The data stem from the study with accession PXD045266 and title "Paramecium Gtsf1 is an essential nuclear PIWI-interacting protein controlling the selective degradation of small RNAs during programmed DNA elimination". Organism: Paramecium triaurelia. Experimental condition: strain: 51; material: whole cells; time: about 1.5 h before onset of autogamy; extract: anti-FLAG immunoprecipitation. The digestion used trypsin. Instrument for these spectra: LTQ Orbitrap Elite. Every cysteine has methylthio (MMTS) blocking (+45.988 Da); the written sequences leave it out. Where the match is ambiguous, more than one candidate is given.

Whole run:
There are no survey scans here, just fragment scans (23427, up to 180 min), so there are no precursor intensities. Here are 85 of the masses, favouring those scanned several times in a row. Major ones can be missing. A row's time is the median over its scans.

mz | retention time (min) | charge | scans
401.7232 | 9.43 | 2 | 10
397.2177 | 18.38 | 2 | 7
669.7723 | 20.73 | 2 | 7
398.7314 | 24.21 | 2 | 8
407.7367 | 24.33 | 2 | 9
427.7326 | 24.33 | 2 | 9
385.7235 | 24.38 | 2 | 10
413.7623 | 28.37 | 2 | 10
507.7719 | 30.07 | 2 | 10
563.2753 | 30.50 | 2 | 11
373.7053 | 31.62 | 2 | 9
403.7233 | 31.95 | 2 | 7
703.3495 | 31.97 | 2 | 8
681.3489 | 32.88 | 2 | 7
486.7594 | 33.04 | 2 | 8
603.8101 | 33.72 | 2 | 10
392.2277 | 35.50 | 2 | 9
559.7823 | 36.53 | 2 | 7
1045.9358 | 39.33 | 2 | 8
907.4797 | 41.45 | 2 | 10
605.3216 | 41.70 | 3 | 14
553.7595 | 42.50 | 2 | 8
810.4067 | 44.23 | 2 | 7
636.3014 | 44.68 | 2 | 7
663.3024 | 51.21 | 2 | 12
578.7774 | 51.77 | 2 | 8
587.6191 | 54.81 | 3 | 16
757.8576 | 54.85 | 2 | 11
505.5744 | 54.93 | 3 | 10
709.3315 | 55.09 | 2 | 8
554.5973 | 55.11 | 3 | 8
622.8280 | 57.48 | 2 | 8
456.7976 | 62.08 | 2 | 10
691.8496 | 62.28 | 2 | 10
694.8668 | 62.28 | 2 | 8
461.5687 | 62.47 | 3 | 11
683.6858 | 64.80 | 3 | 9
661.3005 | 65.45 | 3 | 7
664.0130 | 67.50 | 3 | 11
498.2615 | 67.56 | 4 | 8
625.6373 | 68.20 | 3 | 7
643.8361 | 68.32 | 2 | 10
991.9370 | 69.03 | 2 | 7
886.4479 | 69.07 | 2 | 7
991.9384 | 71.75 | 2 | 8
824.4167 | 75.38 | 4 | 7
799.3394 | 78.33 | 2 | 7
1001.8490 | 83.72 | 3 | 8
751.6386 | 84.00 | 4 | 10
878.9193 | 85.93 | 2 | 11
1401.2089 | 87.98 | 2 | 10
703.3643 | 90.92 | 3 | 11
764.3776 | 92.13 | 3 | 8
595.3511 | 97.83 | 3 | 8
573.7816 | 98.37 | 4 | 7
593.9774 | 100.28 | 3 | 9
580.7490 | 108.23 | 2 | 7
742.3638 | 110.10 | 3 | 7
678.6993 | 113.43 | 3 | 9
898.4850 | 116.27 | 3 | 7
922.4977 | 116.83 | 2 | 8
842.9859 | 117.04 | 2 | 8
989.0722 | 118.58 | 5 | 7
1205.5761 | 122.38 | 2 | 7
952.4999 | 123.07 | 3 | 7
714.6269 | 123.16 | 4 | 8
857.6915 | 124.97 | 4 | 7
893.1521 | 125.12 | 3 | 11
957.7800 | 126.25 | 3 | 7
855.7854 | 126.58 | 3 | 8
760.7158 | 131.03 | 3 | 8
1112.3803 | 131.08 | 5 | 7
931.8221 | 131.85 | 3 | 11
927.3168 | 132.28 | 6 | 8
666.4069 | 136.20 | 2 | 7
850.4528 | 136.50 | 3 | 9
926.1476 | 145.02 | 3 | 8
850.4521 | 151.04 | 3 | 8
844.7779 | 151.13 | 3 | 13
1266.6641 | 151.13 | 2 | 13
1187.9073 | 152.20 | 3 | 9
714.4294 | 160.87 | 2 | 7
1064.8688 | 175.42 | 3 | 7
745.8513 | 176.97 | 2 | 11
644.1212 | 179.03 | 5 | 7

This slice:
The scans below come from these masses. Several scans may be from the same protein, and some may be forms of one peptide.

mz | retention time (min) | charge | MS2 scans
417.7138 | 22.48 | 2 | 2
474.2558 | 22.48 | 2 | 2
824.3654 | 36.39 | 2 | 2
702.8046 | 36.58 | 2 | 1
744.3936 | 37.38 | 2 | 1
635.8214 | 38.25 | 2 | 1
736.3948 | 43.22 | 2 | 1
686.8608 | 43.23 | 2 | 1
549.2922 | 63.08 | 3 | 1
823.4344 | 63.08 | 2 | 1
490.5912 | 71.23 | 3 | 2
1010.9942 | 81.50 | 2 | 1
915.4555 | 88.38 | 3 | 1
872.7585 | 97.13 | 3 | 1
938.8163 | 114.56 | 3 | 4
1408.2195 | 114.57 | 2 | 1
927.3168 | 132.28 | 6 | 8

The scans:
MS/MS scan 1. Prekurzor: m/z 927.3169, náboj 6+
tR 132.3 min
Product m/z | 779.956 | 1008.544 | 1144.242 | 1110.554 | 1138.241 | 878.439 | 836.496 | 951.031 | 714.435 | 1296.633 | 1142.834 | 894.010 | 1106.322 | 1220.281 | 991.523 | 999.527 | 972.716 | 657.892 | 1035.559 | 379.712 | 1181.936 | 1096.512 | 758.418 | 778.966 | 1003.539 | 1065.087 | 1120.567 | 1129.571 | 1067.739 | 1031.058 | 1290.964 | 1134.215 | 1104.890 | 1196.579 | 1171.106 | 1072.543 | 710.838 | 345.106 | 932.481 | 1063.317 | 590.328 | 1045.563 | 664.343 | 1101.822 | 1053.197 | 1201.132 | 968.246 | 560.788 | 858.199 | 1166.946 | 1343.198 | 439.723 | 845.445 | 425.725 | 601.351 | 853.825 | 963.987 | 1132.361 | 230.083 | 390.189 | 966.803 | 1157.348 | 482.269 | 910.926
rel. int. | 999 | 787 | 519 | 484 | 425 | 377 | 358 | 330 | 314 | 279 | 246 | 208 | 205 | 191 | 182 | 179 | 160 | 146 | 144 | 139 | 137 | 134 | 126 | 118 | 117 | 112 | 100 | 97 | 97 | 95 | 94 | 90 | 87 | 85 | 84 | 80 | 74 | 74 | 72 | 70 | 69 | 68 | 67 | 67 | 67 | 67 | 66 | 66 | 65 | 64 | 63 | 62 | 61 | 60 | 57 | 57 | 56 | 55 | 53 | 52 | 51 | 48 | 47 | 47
Peak labels: no ion series assigned
First choice: no reliable match

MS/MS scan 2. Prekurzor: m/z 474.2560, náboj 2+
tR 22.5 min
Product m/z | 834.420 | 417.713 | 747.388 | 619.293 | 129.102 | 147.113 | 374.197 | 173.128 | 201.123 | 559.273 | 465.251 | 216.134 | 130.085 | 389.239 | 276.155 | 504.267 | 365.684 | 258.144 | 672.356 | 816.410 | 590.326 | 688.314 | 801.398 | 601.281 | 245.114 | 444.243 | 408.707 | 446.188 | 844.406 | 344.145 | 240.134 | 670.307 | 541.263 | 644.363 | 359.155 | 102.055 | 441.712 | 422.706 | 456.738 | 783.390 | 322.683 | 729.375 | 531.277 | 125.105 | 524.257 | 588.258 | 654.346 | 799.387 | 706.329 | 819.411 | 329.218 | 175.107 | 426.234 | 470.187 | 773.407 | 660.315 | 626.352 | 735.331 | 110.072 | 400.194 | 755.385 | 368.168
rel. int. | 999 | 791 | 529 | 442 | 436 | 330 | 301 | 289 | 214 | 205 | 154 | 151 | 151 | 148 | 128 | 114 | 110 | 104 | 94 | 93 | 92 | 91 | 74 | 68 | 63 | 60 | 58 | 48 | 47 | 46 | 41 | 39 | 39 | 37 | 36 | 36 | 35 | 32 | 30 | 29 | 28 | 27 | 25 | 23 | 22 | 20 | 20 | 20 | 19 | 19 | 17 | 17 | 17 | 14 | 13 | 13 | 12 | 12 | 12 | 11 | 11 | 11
Peak labels:
147.11	y1 +K
276.16	y2 +E
389.24	y3 +I
504.27	y4 +D
619.29	y5 +D
747.39	y6 +K
374.20	y6²⁺
834.42	y7 +S
417.71	y7²⁺
201.12	b2 +LS
329.22	b3 +K
444.24	b4 +D
559.27	b5 +D
672.36	b6 +I
801.40	b7 +E
129.10	y1-H2O
130.09	y1-NH3
258.14	y2-H2O
601.28	y5-H2O
729.38	y6-H2O
365.68	y6-NH3²⁺
816.41	y7-H2O
408.71	y7-H2O²⁺
426.23	b4-H2O
541.26	b5-H2O
654.35	b6-H2O
783.39	b7-H2O
173.13	a2
531.28	a5
644.36	a6
773.41	a7
465.25	precursor-H2O²⁺
216.13	SK internal
344.15	DDI internal
359.16	KDD internal
446.19	SKDD internal
102.06	E immonium
First choice: LSKDDIEK (prob. 99%)

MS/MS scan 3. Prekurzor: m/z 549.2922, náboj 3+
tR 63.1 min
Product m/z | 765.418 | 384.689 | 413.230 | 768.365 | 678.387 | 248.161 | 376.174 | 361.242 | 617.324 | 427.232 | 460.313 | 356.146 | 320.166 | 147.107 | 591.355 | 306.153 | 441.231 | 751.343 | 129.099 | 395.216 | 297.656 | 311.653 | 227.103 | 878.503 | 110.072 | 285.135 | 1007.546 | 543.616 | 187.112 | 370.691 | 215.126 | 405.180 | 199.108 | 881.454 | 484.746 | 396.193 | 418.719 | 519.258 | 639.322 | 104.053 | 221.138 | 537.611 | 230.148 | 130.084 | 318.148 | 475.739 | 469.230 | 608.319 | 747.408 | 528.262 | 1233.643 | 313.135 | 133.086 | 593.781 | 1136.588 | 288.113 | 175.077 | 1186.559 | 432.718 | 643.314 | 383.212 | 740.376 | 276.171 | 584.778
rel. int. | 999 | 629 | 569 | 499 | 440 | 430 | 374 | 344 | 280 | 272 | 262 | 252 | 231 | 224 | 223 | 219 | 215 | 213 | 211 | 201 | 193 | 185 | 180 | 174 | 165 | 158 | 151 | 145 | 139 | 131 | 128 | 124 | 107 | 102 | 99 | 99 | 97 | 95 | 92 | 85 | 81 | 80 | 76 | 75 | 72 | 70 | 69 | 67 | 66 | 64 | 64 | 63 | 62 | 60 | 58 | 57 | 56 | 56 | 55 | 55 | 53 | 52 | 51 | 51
Peak labels:
248.16	y2 +TK
361.24	y3 +L
460.31	y4 +V
591.36	y5 +M
678.39	y6 +S
765.42	y7 +S
383.21	y7²⁺
878.50	y8 +I
1007.55	y9 +E
1136.59	y10 +E
1233.64	y11 +P
617.32	y11²⁺
276.17	b2 +KF
413.23	b3 +H
639.32	b5 +PE
320.17	b5²⁺
768.37	b6 +E
384.69	b6²⁺
881.45	b7 +I
441.23	b7²⁺
484.75	b8²⁺ +S
528.26	b9²⁺ +S
1186.56	b10 +M
593.78	b10²⁺
643.31	b11²⁺ +V
130.08	y1-NH3
230.15	y2-H2O
747.41	y7-H2O
608.32	y11-H2O²⁺
395.22	b3-H2O
311.65	b5-NH3²⁺
751.34	b6-NH3
376.17	b6-NH3²⁺
432.72	b7-NH3²⁺
475.74	b8-H2O²⁺
519.26	b9-H2O²⁺
584.78	b10-H2O²⁺
740.38	a6
543.62	precursor-NH3³⁺
199.11	PE-CO internal
227.10	PE internal
285.14	FH internal
318.15	SMV internal
356.15	PEE internal
405.18	SSMV internal
469.23	PEEI internal
104.05	M immonium
110.07	H immonium
First choice: KFHPEEISSMVLTK (prob. 99%)

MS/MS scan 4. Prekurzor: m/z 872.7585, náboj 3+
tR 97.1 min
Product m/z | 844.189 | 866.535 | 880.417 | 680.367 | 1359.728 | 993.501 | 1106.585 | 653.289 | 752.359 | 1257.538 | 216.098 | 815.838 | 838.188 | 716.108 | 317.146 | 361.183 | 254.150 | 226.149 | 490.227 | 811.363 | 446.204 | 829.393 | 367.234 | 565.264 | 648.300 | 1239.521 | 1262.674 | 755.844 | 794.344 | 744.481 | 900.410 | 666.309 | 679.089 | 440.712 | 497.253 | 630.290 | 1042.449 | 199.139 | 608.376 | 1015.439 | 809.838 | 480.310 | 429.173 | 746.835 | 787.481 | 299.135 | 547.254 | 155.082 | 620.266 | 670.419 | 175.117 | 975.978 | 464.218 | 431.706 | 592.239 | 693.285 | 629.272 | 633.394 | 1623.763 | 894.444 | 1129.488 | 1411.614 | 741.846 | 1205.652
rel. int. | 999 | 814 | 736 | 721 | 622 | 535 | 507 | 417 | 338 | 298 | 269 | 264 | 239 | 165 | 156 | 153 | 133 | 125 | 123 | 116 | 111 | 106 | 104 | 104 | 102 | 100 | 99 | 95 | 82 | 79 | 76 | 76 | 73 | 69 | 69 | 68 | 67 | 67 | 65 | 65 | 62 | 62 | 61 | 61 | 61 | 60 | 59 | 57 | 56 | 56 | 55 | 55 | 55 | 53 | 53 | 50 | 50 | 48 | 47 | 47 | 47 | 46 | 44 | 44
Peak labels:
175.12	y1 +R
361.18	y3 +GE
490.23	y4 +E
653.29	y5 +Y
752.36	y6 +V
880.42	y7 +Q
440.71	y7²⁺
993.50	y8 +I
497.25	y8²⁺
1106.59	y9 +L
1205.65	y10 +V
1262.67	y11 +G
1359.73	y12 +P
680.37	y12²⁺
894.44	y16²⁺
975.98	y17²⁺ +Y
216.10	b2 +SQ
317.15	b3 +T
464.22	b4 +F
565.26	b5 +T
666.31	b6 +T
900.41	b8 +YA
1015.44	b9 +D
1129.49	b10 +N
1257.54	b11 +Q
1411.61	b13 +PG
1623.76	b15 +VL
431.71	y7-H2O²⁺
299.14	b3-H2O
446.20	b4-H2O
547.25	b5-H2O
648.30	b6-H2O
811.36	b7-H2O
1239.52	b11-H2O
155.08	PG internal
254.15	PGV internal
367.23	PGVL internal
429.17	ADNQ internal
608.38	PGVLIQ internal
First choice: SQTFTTYADNQPGVLIQVYEGER (prob. 99%)

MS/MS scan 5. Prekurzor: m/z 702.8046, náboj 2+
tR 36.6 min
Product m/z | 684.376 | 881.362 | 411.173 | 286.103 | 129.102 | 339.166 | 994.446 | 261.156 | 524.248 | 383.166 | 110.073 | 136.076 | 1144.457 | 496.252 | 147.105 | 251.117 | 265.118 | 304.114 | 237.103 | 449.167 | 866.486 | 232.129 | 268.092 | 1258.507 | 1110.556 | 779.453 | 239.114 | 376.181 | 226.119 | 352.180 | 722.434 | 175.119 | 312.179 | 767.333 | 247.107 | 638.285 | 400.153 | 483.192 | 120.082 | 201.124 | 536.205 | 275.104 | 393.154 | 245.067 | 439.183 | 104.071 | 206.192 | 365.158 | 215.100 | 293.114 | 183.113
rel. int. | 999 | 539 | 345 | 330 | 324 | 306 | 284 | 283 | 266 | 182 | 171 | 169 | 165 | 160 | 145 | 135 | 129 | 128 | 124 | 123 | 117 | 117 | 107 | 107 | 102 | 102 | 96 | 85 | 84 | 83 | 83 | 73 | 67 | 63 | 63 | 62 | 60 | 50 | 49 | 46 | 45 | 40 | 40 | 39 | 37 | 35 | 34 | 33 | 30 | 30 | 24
Peak labels:
261.16	y2 +NK
376.18	y3 +D
881.36	y8
994.45	y9 +L
524.25	b5
638.29	b7 +GG
767.33	b8 +E
1144.46	b11 +DFD
1258.51	b12 +N
129.10	y1-H2O
393.15	b4-H2O
496.25	a5
449.17	GEDF internal
110.07	H immonium
120.08	F immonium
First choice: GDTHLGGEDFDNK (prob. 99%)

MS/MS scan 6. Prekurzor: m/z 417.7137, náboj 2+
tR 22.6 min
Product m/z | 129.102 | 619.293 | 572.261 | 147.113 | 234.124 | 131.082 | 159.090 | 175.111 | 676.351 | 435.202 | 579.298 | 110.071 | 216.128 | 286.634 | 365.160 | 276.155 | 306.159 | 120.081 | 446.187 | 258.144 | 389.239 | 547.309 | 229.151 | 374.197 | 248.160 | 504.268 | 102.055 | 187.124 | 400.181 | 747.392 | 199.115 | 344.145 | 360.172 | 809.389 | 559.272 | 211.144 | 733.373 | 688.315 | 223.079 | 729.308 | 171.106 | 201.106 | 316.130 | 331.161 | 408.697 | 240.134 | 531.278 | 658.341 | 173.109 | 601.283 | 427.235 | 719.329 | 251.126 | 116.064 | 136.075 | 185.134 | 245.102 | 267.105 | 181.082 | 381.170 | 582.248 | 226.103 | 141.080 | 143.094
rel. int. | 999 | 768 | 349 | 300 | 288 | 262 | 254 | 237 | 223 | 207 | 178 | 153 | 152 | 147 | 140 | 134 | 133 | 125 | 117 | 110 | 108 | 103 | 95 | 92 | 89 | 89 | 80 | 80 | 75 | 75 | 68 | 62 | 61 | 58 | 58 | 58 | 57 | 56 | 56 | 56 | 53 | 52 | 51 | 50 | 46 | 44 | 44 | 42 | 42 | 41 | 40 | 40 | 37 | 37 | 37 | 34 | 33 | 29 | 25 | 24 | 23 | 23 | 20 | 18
Against scan 2, the neutral mass is about 113.08 Da lighter. Shared peaks include that scan's y1, y2, y3, y4, y5, y6 and y6²⁺. Moved by the same mass: that scan's b4 to 331.16 (b3 here), b5 to 446.19 (b4 here), b6 to 559.27 (b5 here), b7 to 688.32 (b6 here).
Peak labels:
147.11	y1 +K
276.16	y2 +E
389.24	y3 +I
504.27	y4 +D
619.29	y5 +D
747.39	y6 +K
374.20	y6²⁺
331.16	b3 +SKD
446.19	b4 +D
559.27	b5 +I
688.32	b6 +E
129.10	y1-H2O
258.14	y2-H2O
601.28	y5-H2O
531.28	a5
344.15	DDI internal
102.06	E immonium
First choice: SKDDIEK (prob. 99%)

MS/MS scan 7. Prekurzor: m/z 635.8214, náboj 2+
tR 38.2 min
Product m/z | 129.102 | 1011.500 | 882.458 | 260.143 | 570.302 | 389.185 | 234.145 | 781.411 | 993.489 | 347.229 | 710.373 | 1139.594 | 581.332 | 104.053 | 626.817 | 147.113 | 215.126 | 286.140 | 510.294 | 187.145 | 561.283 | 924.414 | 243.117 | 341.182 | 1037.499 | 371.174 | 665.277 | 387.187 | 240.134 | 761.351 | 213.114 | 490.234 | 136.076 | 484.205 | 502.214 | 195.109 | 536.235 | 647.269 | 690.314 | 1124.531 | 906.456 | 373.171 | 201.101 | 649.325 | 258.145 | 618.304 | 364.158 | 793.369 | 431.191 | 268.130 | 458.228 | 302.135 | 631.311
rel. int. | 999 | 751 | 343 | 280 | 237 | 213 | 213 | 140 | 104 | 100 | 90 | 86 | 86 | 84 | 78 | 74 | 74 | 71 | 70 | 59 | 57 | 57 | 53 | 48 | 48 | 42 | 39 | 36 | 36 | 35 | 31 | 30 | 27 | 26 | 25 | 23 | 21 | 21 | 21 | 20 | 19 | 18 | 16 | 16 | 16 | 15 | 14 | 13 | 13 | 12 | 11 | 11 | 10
Peak labels:
147.11	y1 +K
234.15	y2 +S
347.23	y3 +L
510.29	y4 +Y
581.33	y5 +A
710.37	y6 +E
781.41	y7 +A
882.46	y8 +T
1011.50	y9 +E
1139.59	y10 +K
570.30	y10²⁺
260.14	b2 +MK
389.19	b3 +E
490.23	b4 +T
690.31	b6 +AE
761.35	b7 +A
924.41	b8 +Y
1037.50	b9 +L
1124.53	b10 +S
129.10	y1-H2O
993.49	y9-H2O
243.12	b2-NH3
371.17	b3-H2O
626.82	precursor-H2O²⁺
240.13	KE-H2O internal
258.15	KE internal
302.14	ETA internal
373.17	TAEA internal
104.05	M immonium
136.08	Y immonium
First choice: MKETAEAYLSK (prob. 99%)

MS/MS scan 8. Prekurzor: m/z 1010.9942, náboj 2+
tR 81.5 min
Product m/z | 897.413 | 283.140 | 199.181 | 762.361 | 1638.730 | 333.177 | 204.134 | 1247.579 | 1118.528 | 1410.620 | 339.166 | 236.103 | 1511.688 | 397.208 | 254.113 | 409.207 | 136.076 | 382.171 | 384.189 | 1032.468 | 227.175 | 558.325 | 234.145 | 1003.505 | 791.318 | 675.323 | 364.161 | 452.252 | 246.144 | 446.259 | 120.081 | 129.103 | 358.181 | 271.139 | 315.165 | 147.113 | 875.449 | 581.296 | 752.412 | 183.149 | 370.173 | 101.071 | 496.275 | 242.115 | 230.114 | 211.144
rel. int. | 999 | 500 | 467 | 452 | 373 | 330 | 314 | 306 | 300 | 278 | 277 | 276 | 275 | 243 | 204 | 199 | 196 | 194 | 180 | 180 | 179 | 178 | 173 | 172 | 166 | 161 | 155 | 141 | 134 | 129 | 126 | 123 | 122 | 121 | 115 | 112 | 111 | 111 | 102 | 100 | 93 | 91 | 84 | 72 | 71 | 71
Peak labels:
147.11	y1 +K
204.13	y2 +G
333.18	y3 +E
446.26	y4 +I
675.32	y6 +ND
762.36	y7 +S
875.45	y8 +I
1003.51	y9 +Q
1118.53	y10 +D
1247.58	y11 +E
1410.62	y12 +Y
1511.69	y13 +T
897.41	y16²⁺ +PGQ
227.18	b2 +II
129.10	y1-H2O
315.17	y3-H2O
199.18	a2
183.15	IP-CO internal
211.14	IP internal
230.11	QT internal
283.14	PGQ internal
384.19	PGQT internal
101.07	Q immonium
136.08	Y immonium
First choice: IIPGQTYEDQISNDIEGK at M+1 (prob. 99%)

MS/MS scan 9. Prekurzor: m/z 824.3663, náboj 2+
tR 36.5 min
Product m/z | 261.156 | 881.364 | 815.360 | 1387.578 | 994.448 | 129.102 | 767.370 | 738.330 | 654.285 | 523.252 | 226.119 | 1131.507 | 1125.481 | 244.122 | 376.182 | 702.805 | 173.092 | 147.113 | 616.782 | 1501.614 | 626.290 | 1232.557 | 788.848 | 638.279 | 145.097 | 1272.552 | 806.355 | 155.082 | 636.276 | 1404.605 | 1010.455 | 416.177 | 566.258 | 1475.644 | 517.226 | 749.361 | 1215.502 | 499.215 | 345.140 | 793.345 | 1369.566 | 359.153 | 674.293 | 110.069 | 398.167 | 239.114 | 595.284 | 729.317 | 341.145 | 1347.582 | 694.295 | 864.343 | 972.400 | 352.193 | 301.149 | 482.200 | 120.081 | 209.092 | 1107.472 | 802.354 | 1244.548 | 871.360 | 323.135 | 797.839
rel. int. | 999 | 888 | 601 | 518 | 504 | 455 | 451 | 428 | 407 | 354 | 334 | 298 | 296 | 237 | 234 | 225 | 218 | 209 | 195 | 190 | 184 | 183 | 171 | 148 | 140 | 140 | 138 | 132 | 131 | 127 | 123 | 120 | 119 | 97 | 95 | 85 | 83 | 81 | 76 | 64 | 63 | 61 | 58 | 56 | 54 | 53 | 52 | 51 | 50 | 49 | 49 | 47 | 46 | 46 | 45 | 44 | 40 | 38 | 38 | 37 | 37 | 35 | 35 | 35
Against scan 5, the neutral mass is about 243.12 Da heavier. Recurring here: scan 5's y2, y3, y8 and y9. Shifted by that mass: scan 5's b5 to 767.37 (b8 here), b8 to 1010.46 (b11 here), b11 to 1387.58 (b14 here), b12 to 1501.61 (b15 here).
Peak labels:
147.11	y1 +K
261.16	y2 +N
376.18	y3 +D
523.25	y4 +F
638.28	y5 +D
881.36	y8 +GGE
994.45	y9 +L
1131.51	y10 +H
566.26	y10²⁺
1232.56	y11 +T
616.78	y11²⁺
1347.58	y12 +D
674.29	y12²⁺
1404.61	y13 +G
702.81	y13²⁺
1475.64	y14 +A
738.33	y14²⁺
788.85	y15²⁺ +T
173.09	b2 +AT
301.15	b4 +AG
416.18	b5 +D
517.23	b6 +T
654.29	b7 +H
767.37	b8 +L
1010.46	b11 +GGE
1125.48	b12 +D
1272.55	b13 +F
1387.58	b14 +D
694.30	b14²⁺
1501.61	b15 +N
129.10	y1-H2O
359.15	y3-NH3
864.34	y8-NH3
729.32	y14-H2O²⁺
155.08	b2-H2O
226.12	b3-H2O
398.17	b5-H2O
499.22	b6-H2O
636.28	b7-H2O
749.36	b8-H2O
1107.47	b12-H2O
1369.57	b14-H2O
145.10	a2
626.29	a7
1244.55	a13
815.36	precursor-H2O²⁺
239.11	TH internal
345.14	TAGD internal
110.07	H immonium
120.08	F immonium
First choice: ATAGDTHLGGEDFDNK (prob. 99%)

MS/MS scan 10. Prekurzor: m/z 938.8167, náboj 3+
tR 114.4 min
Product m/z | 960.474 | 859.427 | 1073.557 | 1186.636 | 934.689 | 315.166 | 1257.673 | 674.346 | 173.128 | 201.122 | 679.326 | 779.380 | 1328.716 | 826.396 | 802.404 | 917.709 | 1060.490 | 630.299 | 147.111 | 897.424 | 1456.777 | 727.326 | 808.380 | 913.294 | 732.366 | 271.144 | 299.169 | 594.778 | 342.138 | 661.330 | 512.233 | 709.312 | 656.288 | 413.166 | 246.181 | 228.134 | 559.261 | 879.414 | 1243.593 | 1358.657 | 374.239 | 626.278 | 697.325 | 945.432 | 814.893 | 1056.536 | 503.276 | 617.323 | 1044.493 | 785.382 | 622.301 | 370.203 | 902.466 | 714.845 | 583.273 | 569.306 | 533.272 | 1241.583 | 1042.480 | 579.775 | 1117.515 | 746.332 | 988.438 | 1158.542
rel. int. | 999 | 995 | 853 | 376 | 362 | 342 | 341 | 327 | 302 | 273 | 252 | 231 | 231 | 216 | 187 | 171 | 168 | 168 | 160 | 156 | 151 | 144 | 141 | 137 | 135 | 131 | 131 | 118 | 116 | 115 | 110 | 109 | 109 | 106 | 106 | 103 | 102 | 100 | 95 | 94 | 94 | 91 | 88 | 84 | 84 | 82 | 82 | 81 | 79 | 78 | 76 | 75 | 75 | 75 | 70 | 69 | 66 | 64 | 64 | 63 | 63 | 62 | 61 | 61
Peak labels:
147.11	y1 +K
246.18	y2 +V
374.24	y3 +Q
503.28	y4 +E
617.32	y5 +N
674.35	y6 +G
802.40	y7 +Q
859.43	y8 +G
960.47	y9 +T
1073.56	y10 +L
1186.64	y11 +I
1257.67	y12 +A
1328.72	y13 +A
1456.78	y14 +Q
201.12	b2 +SI
315.17	b3 +N
656.29	b6 +PDE
727.33	b7 +A
826.40	b8 +V
897.42	b9 +A
1060.49	b10 +Y
1117.52	b11 +G
1358.66	b14 +AAV
785.38	y7-NH3
1056.54	y10-NH3
709.31	b7-H2O
808.38	b8-H2O
879.41	b9-H2O
1042.48	b10-H2O
1241.58	b13-H2O
173.13	a2
228.13	IN internal
299.17	AVQ internal
413.17	PDEA internal
512.23	PDEAV internal
583.27	PDEAVA internal
First choice: SINPDEAVAYGAAVQAAILTGQGNEQVK (prob. 99%)

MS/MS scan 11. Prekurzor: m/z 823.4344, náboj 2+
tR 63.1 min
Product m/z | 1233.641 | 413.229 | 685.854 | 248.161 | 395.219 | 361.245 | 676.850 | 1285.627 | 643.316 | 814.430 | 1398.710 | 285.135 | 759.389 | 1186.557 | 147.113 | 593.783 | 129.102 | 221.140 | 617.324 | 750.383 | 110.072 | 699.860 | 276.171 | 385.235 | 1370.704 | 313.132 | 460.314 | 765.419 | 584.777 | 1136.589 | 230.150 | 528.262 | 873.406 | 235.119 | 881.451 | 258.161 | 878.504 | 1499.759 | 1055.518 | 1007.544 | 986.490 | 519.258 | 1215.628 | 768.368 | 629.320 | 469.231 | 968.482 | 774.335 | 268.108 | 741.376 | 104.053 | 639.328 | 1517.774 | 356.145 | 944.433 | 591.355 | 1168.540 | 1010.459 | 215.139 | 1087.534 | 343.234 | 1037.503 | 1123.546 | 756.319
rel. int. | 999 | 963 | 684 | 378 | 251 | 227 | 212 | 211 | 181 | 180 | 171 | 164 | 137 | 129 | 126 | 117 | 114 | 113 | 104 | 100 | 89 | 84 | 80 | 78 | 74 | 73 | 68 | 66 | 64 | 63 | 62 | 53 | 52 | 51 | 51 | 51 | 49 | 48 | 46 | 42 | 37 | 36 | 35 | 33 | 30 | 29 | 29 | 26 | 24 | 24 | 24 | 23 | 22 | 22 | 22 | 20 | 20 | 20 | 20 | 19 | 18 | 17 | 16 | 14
The same neutral mass as scan 3, in a different charge state and at about the same time. Shared peaks include scan 3's y4, y5, y7, y8, y9, y10, y11 and y11²⁺.
Peak labels:
147.11	y1 +K
248.16	y2 +T
361.25	y3 +L
460.31	y4 +V
591.36	y5 +M
765.42	y7 +SS
878.50	y8 +I
1007.54	y9 +E
1136.59	y10 +E
1233.64	y11 +P
617.32	y11²⁺
1370.70	y12 +H
685.85	y12²⁺
1517.77	y13 +F
759.39	y13²⁺
276.17	b2 +KF
413.23	b3 +H
639.33	b5 +PE
768.37	b6 +E
881.45	b7 +I
968.48	b8 +S
1055.52	b9 +S
528.26	b9²⁺
1186.56	b10 +M
593.78	b10²⁺
1285.63	b11 +V
643.32	b11²⁺
1398.71	b12 +L
699.86	b12²⁺
1499.76	b13 +T
750.38	b13²⁺
129.10	y1-H2O
230.15	y2-H2O
343.23	y3-H2O
1215.63	y11-H2O
676.85	y12-H2O²⁺
258.16	b2-H2O
395.22	b3-H2O
1037.50	b9-H2O
519.26	b9-H2O²⁺
1168.54	b10-H2O
584.78	b10-H2O²⁺
741.38	b13-H2O²⁺
385.24	a3
814.43	precursor-H2O²⁺
215.14	LT internal
235.12	HP internal
285.14	FH internal
356.15	PEE internal
469.23	PEEI internal
104.05	M immonium
110.07	H immonium
First choice: KFHPEEISSMVLTK (prob. 99%)

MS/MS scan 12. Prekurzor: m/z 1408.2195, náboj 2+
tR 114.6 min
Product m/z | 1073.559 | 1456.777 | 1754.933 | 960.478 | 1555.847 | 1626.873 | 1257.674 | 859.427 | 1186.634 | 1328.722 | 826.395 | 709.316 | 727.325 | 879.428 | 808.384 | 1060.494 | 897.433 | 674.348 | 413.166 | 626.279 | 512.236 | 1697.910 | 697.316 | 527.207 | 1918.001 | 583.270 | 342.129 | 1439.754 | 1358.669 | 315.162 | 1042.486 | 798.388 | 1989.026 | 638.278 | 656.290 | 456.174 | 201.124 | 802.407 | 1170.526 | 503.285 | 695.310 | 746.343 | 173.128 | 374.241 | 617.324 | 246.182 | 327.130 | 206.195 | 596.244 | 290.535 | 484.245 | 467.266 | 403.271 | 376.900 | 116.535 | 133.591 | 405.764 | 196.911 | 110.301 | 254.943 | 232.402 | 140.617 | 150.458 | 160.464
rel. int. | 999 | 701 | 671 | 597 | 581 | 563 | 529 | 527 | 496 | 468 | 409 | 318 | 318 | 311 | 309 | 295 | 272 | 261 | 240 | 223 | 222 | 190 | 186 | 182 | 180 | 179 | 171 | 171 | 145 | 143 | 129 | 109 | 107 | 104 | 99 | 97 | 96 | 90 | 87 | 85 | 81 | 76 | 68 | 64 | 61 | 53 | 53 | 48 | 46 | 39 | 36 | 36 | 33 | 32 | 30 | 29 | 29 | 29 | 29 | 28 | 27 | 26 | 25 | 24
Peak labels:
246.18	y2 +VK
374.24	y3 +Q
503.29	y4 +E
617.32	y5 +N
674.35	y6 +G
802.41	y7 +Q
859.43	y8 +G
960.48	y9 +T
1073.56	y10 +L
1186.63	y11 +I
1257.67	y12 +A
1328.72	y13 +A
1456.78	y14 +Q
1555.85	y15 +V
1626.87	y16 +A
1697.91	y17 +A
1754.93	y18 +G
1918.00	y19 +Y
1989.03	y20 +A
201.12	b2 +SI
315.16	b3 +N
656.29	b6 +PDE
727.33	b7 +A
826.40	b8 +V
897.43	b9 +A
1060.49	b10 +Y
1358.67	b14
1439.75	y14-NH3
638.28	b6-H2O
709.32	b7-H2O
808.38	b8-H2O
879.43	b9-H2O
1042.49	b10-H2O
1170.53	b12-H2O
173.13	a2
327.13	NPD internal
342.13	PDE internal
413.17	PDEA internal
456.17	NPDE internal
512.24	PDEAV internal
583.27	PDEAVA internal
First choice: SINPDEAVAYGAAVQAAILTGQGNEQVK at M+1 (prob. 99%)

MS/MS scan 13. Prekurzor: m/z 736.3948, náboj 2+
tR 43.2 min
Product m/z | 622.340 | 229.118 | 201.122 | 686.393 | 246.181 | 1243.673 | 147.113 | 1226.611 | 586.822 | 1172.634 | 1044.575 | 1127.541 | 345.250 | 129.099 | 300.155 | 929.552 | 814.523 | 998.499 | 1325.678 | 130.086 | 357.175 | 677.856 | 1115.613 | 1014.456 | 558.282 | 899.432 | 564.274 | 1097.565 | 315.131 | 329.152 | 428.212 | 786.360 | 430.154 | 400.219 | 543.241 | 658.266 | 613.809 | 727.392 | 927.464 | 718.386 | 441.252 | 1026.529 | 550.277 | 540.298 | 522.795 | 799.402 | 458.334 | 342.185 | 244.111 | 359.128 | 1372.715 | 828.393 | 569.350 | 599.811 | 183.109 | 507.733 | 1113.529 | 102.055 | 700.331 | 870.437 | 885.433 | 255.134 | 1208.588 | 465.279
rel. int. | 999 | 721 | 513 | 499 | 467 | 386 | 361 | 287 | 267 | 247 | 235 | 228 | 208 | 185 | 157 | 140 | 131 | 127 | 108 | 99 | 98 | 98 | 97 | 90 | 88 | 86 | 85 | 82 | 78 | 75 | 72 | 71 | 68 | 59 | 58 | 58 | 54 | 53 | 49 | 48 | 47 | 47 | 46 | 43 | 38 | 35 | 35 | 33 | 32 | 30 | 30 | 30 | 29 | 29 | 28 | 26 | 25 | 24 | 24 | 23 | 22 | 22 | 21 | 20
Peak labels:
147.11	y1 +K
246.18	y2 +V
345.25	y3 +V
458.33	y4 +I
814.52	y7 +KPM
929.55	y8 +D
465.28	y8²⁺
1044.58	y9 +D
522.80	y9²⁺
1115.61	y10 +A
1172.63	y11 +G
586.82	y11²⁺
1243.67	y12 +A
622.34	y12²⁺
1372.72	y13 +E
229.12	b2 +VE
300.16	b3 +A
357.18	b4 +G
428.21	b5 +A
543.24	b6 +D
658.27	b7 +D
786.36	b8 +K
1014.46	b10 +PM
507.73	b10²⁺
1127.54	b11 +I
564.27	b11²⁺
1226.61	b12 +V
613.81	b12²⁺
1325.68	b13 +V
130.09	y1-NH3
677.86	y13-H2O²⁺
1208.59	b12-H2O
201.12	a2
400.22	a5
727.39	precursor-H2O²⁺
315.13	AGAD internal
342.19	PMI internal
441.25	PMIV internal
102.06	E immonium
First choice: VEAGADDKPMIVVK (prob. 99%)

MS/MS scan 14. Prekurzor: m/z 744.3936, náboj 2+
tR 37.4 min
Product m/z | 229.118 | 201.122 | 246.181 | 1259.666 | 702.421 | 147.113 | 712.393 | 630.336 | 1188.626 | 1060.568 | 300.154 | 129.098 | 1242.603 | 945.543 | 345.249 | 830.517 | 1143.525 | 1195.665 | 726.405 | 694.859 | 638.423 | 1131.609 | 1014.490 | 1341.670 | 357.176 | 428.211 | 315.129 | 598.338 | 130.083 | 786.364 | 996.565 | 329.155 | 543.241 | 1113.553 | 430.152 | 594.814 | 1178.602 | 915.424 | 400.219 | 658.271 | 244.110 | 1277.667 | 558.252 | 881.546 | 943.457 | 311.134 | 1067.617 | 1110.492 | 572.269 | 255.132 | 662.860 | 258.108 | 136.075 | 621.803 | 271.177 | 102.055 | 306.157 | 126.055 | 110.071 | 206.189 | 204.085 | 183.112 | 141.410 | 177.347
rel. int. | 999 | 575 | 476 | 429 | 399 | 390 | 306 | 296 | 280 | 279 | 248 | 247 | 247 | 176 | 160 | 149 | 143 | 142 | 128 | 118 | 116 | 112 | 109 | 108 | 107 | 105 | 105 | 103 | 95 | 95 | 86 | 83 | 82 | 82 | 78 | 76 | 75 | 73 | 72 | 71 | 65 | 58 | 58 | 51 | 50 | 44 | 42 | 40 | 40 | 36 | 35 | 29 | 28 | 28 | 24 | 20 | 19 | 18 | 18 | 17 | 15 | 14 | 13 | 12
Against scan 13, this peptide measures about 16.00 Da heavier. Recurring here: scan 13's b4, b5, b6, b7, b8, y1, y2 and y3. Moved by the same mass, divided by the ion's charge: scan 13's b11 to 1143.53, b11²⁺ to 572.27, b12 to 1242.60, b12²⁺ to 621.80, b13 to 1341.67.
Peak labels:
147.11	y1 +K
246.18	y2 +V
345.25	y3 +V
702.42	y6 +PM[Oxidation]I
830.52	y7 +K
945.54	y8 +D
1060.57	y9 +D
1131.61	y10 +A
1188.63	y11 +G
594.81	y11²⁺
1259.67	y12 +A
630.34	y12²⁺
694.86	y13²⁺ +E
229.12	b2 +VE
300.15	b3 +A
357.18	b4 +G
428.21	b5 +A
543.24	b6 +D
658.27	b7 +D
786.36	b8 +K
1143.53	b11 +PM[Oxidation]I
572.27	b11²⁺
1242.60	b12 +V
621.80	b12²⁺
1341.67	b13 +V
638.42	y6-CH4SO
881.55	y8-CH4SO
996.57	y9-CH4SO
1195.67	y12-CH4SO
598.34	y12-CH4SO²⁺
662.86	y13-CH4SO²⁺
1178.60	b12-CH4SO
1277.67	b13-CH4SO
201.12	a2
400.22	a5
712.39	precursor-CH4SO²⁺
258.11	EAG internal
315.13	AGAD internal
102.06	E immonium
First choice: VEAGADDKPM[Oxidation]IVVK (prob. 99%)

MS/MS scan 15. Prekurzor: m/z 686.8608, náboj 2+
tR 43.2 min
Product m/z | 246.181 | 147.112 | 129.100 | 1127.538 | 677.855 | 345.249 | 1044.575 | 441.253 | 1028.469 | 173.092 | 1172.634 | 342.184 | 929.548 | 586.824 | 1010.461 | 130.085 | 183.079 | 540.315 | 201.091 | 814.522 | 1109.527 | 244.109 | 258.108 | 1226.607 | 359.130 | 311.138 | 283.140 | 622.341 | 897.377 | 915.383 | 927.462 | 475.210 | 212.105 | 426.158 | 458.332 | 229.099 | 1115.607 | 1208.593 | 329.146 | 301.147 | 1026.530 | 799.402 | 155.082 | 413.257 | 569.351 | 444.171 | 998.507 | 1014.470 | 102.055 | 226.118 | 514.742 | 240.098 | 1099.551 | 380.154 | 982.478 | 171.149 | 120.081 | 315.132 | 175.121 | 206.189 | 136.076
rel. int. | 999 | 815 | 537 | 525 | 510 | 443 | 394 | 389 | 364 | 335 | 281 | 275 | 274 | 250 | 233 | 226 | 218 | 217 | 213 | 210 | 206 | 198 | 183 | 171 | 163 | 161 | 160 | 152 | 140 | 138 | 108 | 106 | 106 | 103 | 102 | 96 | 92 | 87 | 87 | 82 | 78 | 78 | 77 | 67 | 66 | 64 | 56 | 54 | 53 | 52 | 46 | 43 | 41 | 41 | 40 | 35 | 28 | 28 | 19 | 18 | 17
Relative to scan 13, this peptide measures about 99.07 Da lighter. Recurring here: scan 13's y4, y7, y8, y9, y10, y11, y11²⁺ and y12²⁺. Moved by the same mass: that scan's b4 to 258.11 (b3 here), b5 to 329.15 (b4 here), b6 to 444.17 (b5 here), b10 to 915.38 (b9 here), b11 to 1028.47 (b10 here).
Peak labels:
147.11	y1 +K
246.18	y2 +V
345.25	y3 +V
458.33	y4 +I
814.52	y7 +KPM
929.55	y8 +D
1044.58	y9 +D
1115.61	y10 +A
1172.63	y11 +G
586.82	y11²⁺
622.34	y12²⁺ +A
258.11	b3 +EAG
329.15	b4 +A
444.17	b5 +D
915.38	b9
1028.47	b10 +I
514.74	b10²⁺
1127.54	b11 +V
1226.61	b12 +V
130.09	y1-NH3
240.10	b3-H2O
311.14	b4-H2O
426.16	b5-H2O
897.38	b9-H2O
1010.46	b10-H2O
1109.53	b11-H2O
1208.59	b12-H2O
102.06	a1
173.09	a2
1099.55	a11
677.86	precursor-H2O²⁺
229.10	PM internal
315.13	AGAD internal
342.18	PMI internal
441.25	PMIV internal
First choice: EAGADDKPMIVVK (prob. 99%)

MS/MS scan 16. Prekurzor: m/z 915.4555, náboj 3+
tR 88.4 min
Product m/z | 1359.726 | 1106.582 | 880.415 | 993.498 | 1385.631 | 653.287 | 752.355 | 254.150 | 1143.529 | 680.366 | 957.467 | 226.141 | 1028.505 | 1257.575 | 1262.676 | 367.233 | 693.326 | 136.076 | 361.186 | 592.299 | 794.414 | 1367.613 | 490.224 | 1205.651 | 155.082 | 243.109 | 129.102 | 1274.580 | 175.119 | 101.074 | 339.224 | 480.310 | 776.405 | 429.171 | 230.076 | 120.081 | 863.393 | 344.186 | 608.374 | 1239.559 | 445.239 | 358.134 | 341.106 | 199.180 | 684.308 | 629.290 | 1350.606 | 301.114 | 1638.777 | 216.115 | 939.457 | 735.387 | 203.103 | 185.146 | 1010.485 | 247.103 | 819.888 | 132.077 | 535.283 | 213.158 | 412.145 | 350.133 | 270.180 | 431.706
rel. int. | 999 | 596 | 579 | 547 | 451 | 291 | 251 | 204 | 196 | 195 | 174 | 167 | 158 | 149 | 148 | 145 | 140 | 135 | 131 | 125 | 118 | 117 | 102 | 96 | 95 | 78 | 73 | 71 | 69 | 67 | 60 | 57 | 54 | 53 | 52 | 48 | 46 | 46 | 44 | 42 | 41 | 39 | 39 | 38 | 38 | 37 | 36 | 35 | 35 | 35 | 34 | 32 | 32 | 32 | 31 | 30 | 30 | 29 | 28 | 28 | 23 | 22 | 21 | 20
Against scan 4, the neutral mass is about 128.09 Da heavier. Recurring here: scan 4's y6, y7, y8, y9, y10, y11, y12 and y12²⁺. Moved by the same mass: that scan's b3 to 445.24 (b4 here), b8 to 1028.51 (b9 here), b9 to 1143.53 (b10 here), b10 to 1257.58 (b11 here), b11 to 1385.63 (b12 here).
Peak labels:
175.12	y1 +R
361.19	y3 +GE
490.22	y4 +E
653.29	y5 +Y
752.36	y6 +V
880.42	y7 +Q
993.50	y8 +I
1106.58	y9 +L
1205.65	y10 +V
1262.68	y11 +G
1359.73	y12 +P
680.37	y12²⁺
445.24	b4
957.47	b8
1028.51	b9 +A
1143.53	b10 +D
1257.58	b11 +N
629.29	b11²⁺
1385.63	b12 +Q
1638.78	b15 +PGV
819.89	b15²⁺
863.39	y7-NH3
431.71	y7-H2O²⁺
735.39	y13-H2O²⁺
939.46	b8-H2O
1010.49	b9-H2O
1239.56	b11-H2O
1367.61	b12-H2O
684.31	b12-H2O²⁺
155.08	PG internal
203.10	TT internal
213.16	VL internal
230.08	DN internal
243.11	NQ internal
254.15	PGV internal
270.18	GVL internal
301.11	ADN internal
350.13	YAD internal
358.13	DNQ internal
367.23	PGVL internal
429.17	ADNQ internal
608.37	PGVLIQ internal
120.08	F immonium
136.08	Y immonium
First choice: KSQTFTTYADNQPGVLIQVYEGER (prob. 99%)

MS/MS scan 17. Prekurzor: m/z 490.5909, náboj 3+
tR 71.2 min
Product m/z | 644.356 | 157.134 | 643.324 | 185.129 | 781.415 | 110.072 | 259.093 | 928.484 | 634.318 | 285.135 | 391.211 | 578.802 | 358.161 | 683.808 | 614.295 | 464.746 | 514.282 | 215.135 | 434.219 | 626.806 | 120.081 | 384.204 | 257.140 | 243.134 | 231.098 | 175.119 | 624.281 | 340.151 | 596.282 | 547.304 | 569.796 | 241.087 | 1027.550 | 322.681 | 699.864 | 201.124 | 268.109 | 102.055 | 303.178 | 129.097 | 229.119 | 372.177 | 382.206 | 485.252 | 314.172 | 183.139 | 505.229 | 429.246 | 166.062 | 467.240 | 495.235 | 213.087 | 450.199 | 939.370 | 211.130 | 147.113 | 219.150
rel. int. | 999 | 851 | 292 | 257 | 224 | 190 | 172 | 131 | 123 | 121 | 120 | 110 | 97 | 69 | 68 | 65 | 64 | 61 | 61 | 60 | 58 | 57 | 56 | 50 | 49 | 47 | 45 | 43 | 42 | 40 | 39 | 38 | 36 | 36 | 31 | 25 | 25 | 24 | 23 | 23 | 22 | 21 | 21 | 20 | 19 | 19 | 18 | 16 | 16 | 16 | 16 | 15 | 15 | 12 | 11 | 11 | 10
Peak labels:
175.12	y1 +R
303.18	y2 +Q
434.22	y3 +M
547.30	y4 +I
644.36	y5 +P
322.68	y5²⁺
781.42	y6 +H
391.21	y6²⁺
928.48	y7 +F
464.75	y7²⁺
1027.55	y8 +V
514.28	y8²⁺
578.80	y9²⁺ +E
643.32	y10²⁺ +E
699.86	y11²⁺ +L
185.13	b2 +AL
314.17	b3 +E
569.80	y9-H2O²⁺
634.32	y10-H2O²⁺
157.13	a2
201.12	EV-CO internal
229.12	EV internal
231.10	EE-CO internal
243.13	LE internal
257.14	FH-CO internal
259.09	EE internal
285.14	FH internal
340.15	EEV-H2O internal
358.16	EEV internal
372.18	LEE internal
384.20	VFH internal
505.23	EEVF internal
102.06	E immonium
110.07	H immonium
120.08	F immonium
First choice: ALEEVFHPIMQR (prob. 99%)

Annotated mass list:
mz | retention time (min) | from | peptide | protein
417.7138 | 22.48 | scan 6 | SKDDIEK | Heat shock protein 70 (A0A8S1TJY2)
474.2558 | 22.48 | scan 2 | LSKDDIEK | Heat shock protein 70 (A0A8S1TJY2)
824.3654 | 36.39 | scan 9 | ATAGDTHLGGEDFDNK | Heat shock protein 70 (A0A8S1TJY2)
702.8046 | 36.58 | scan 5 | GDTHLGGEDFDNK | Heat shock protein 70 (A0A8S1TJY2)
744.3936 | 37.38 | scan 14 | VEAGADDKPM[Oxidation]IVVK | Heat shock protein 70 (A0A8S1TJY2)
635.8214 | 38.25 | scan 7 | MKETAEAYLSK | Heat shock protein 70 (A0A8S1TJY2)
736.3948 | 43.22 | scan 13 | VEAGADDKPMIVVK | Heat shock protein 70 (A0A8S1TJY2)
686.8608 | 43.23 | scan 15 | EAGADDKPMIVVK | Heat shock protein 70 (A0A8S1TJY2)
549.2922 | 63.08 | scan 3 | KFHPEEISSMVLTK | Heat shock protein 70 (A0A8S1TJY2)
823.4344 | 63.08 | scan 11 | KFHPEEISSMVLTK | Heat shock protein 70 (A0A8S1TJY2)
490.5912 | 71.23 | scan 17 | ALEEVFHPIMQR | a variant or close relative of Heat shock protein 70 (A0A8S1TJY2)
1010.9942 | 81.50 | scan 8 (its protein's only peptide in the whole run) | IIPGQTYEDQISNDIEGK at M+1 | Uncharacterized protein (A0A8S1SJP5) (rests on one peptide)
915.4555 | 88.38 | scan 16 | KSQTFTTYADNQPGVLIQVYEGER | Heat shock protein 70 (A0A8S1TJY2)
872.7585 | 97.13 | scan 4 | SQTFTTYADNQPGVLIQVYEGER | Heat shock protein 70 (A0A8S1TJY2)
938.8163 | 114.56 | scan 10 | SINPDEAVAYGAAVQAAILTGQGNEQVK | Heat shock protein 70 (A0A8S1TJY2)
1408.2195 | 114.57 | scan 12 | SINPDEAVAYGAAVQAAILTGQGNEQVK at M+1 | Heat shock protein 70 (A0A8S1TJY2)
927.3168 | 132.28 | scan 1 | unassigned | -

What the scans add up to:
- Scans 2, 3, 4, 5, 6, 7, 9, 10, 11, 12, 13, 14, 15, 16 and 17: 12 peptides of Heat shock protein 70 (POCTA_138.1.T0290140, A0A8S1TJY2, Paramecium octaurelia) or of its close relatives.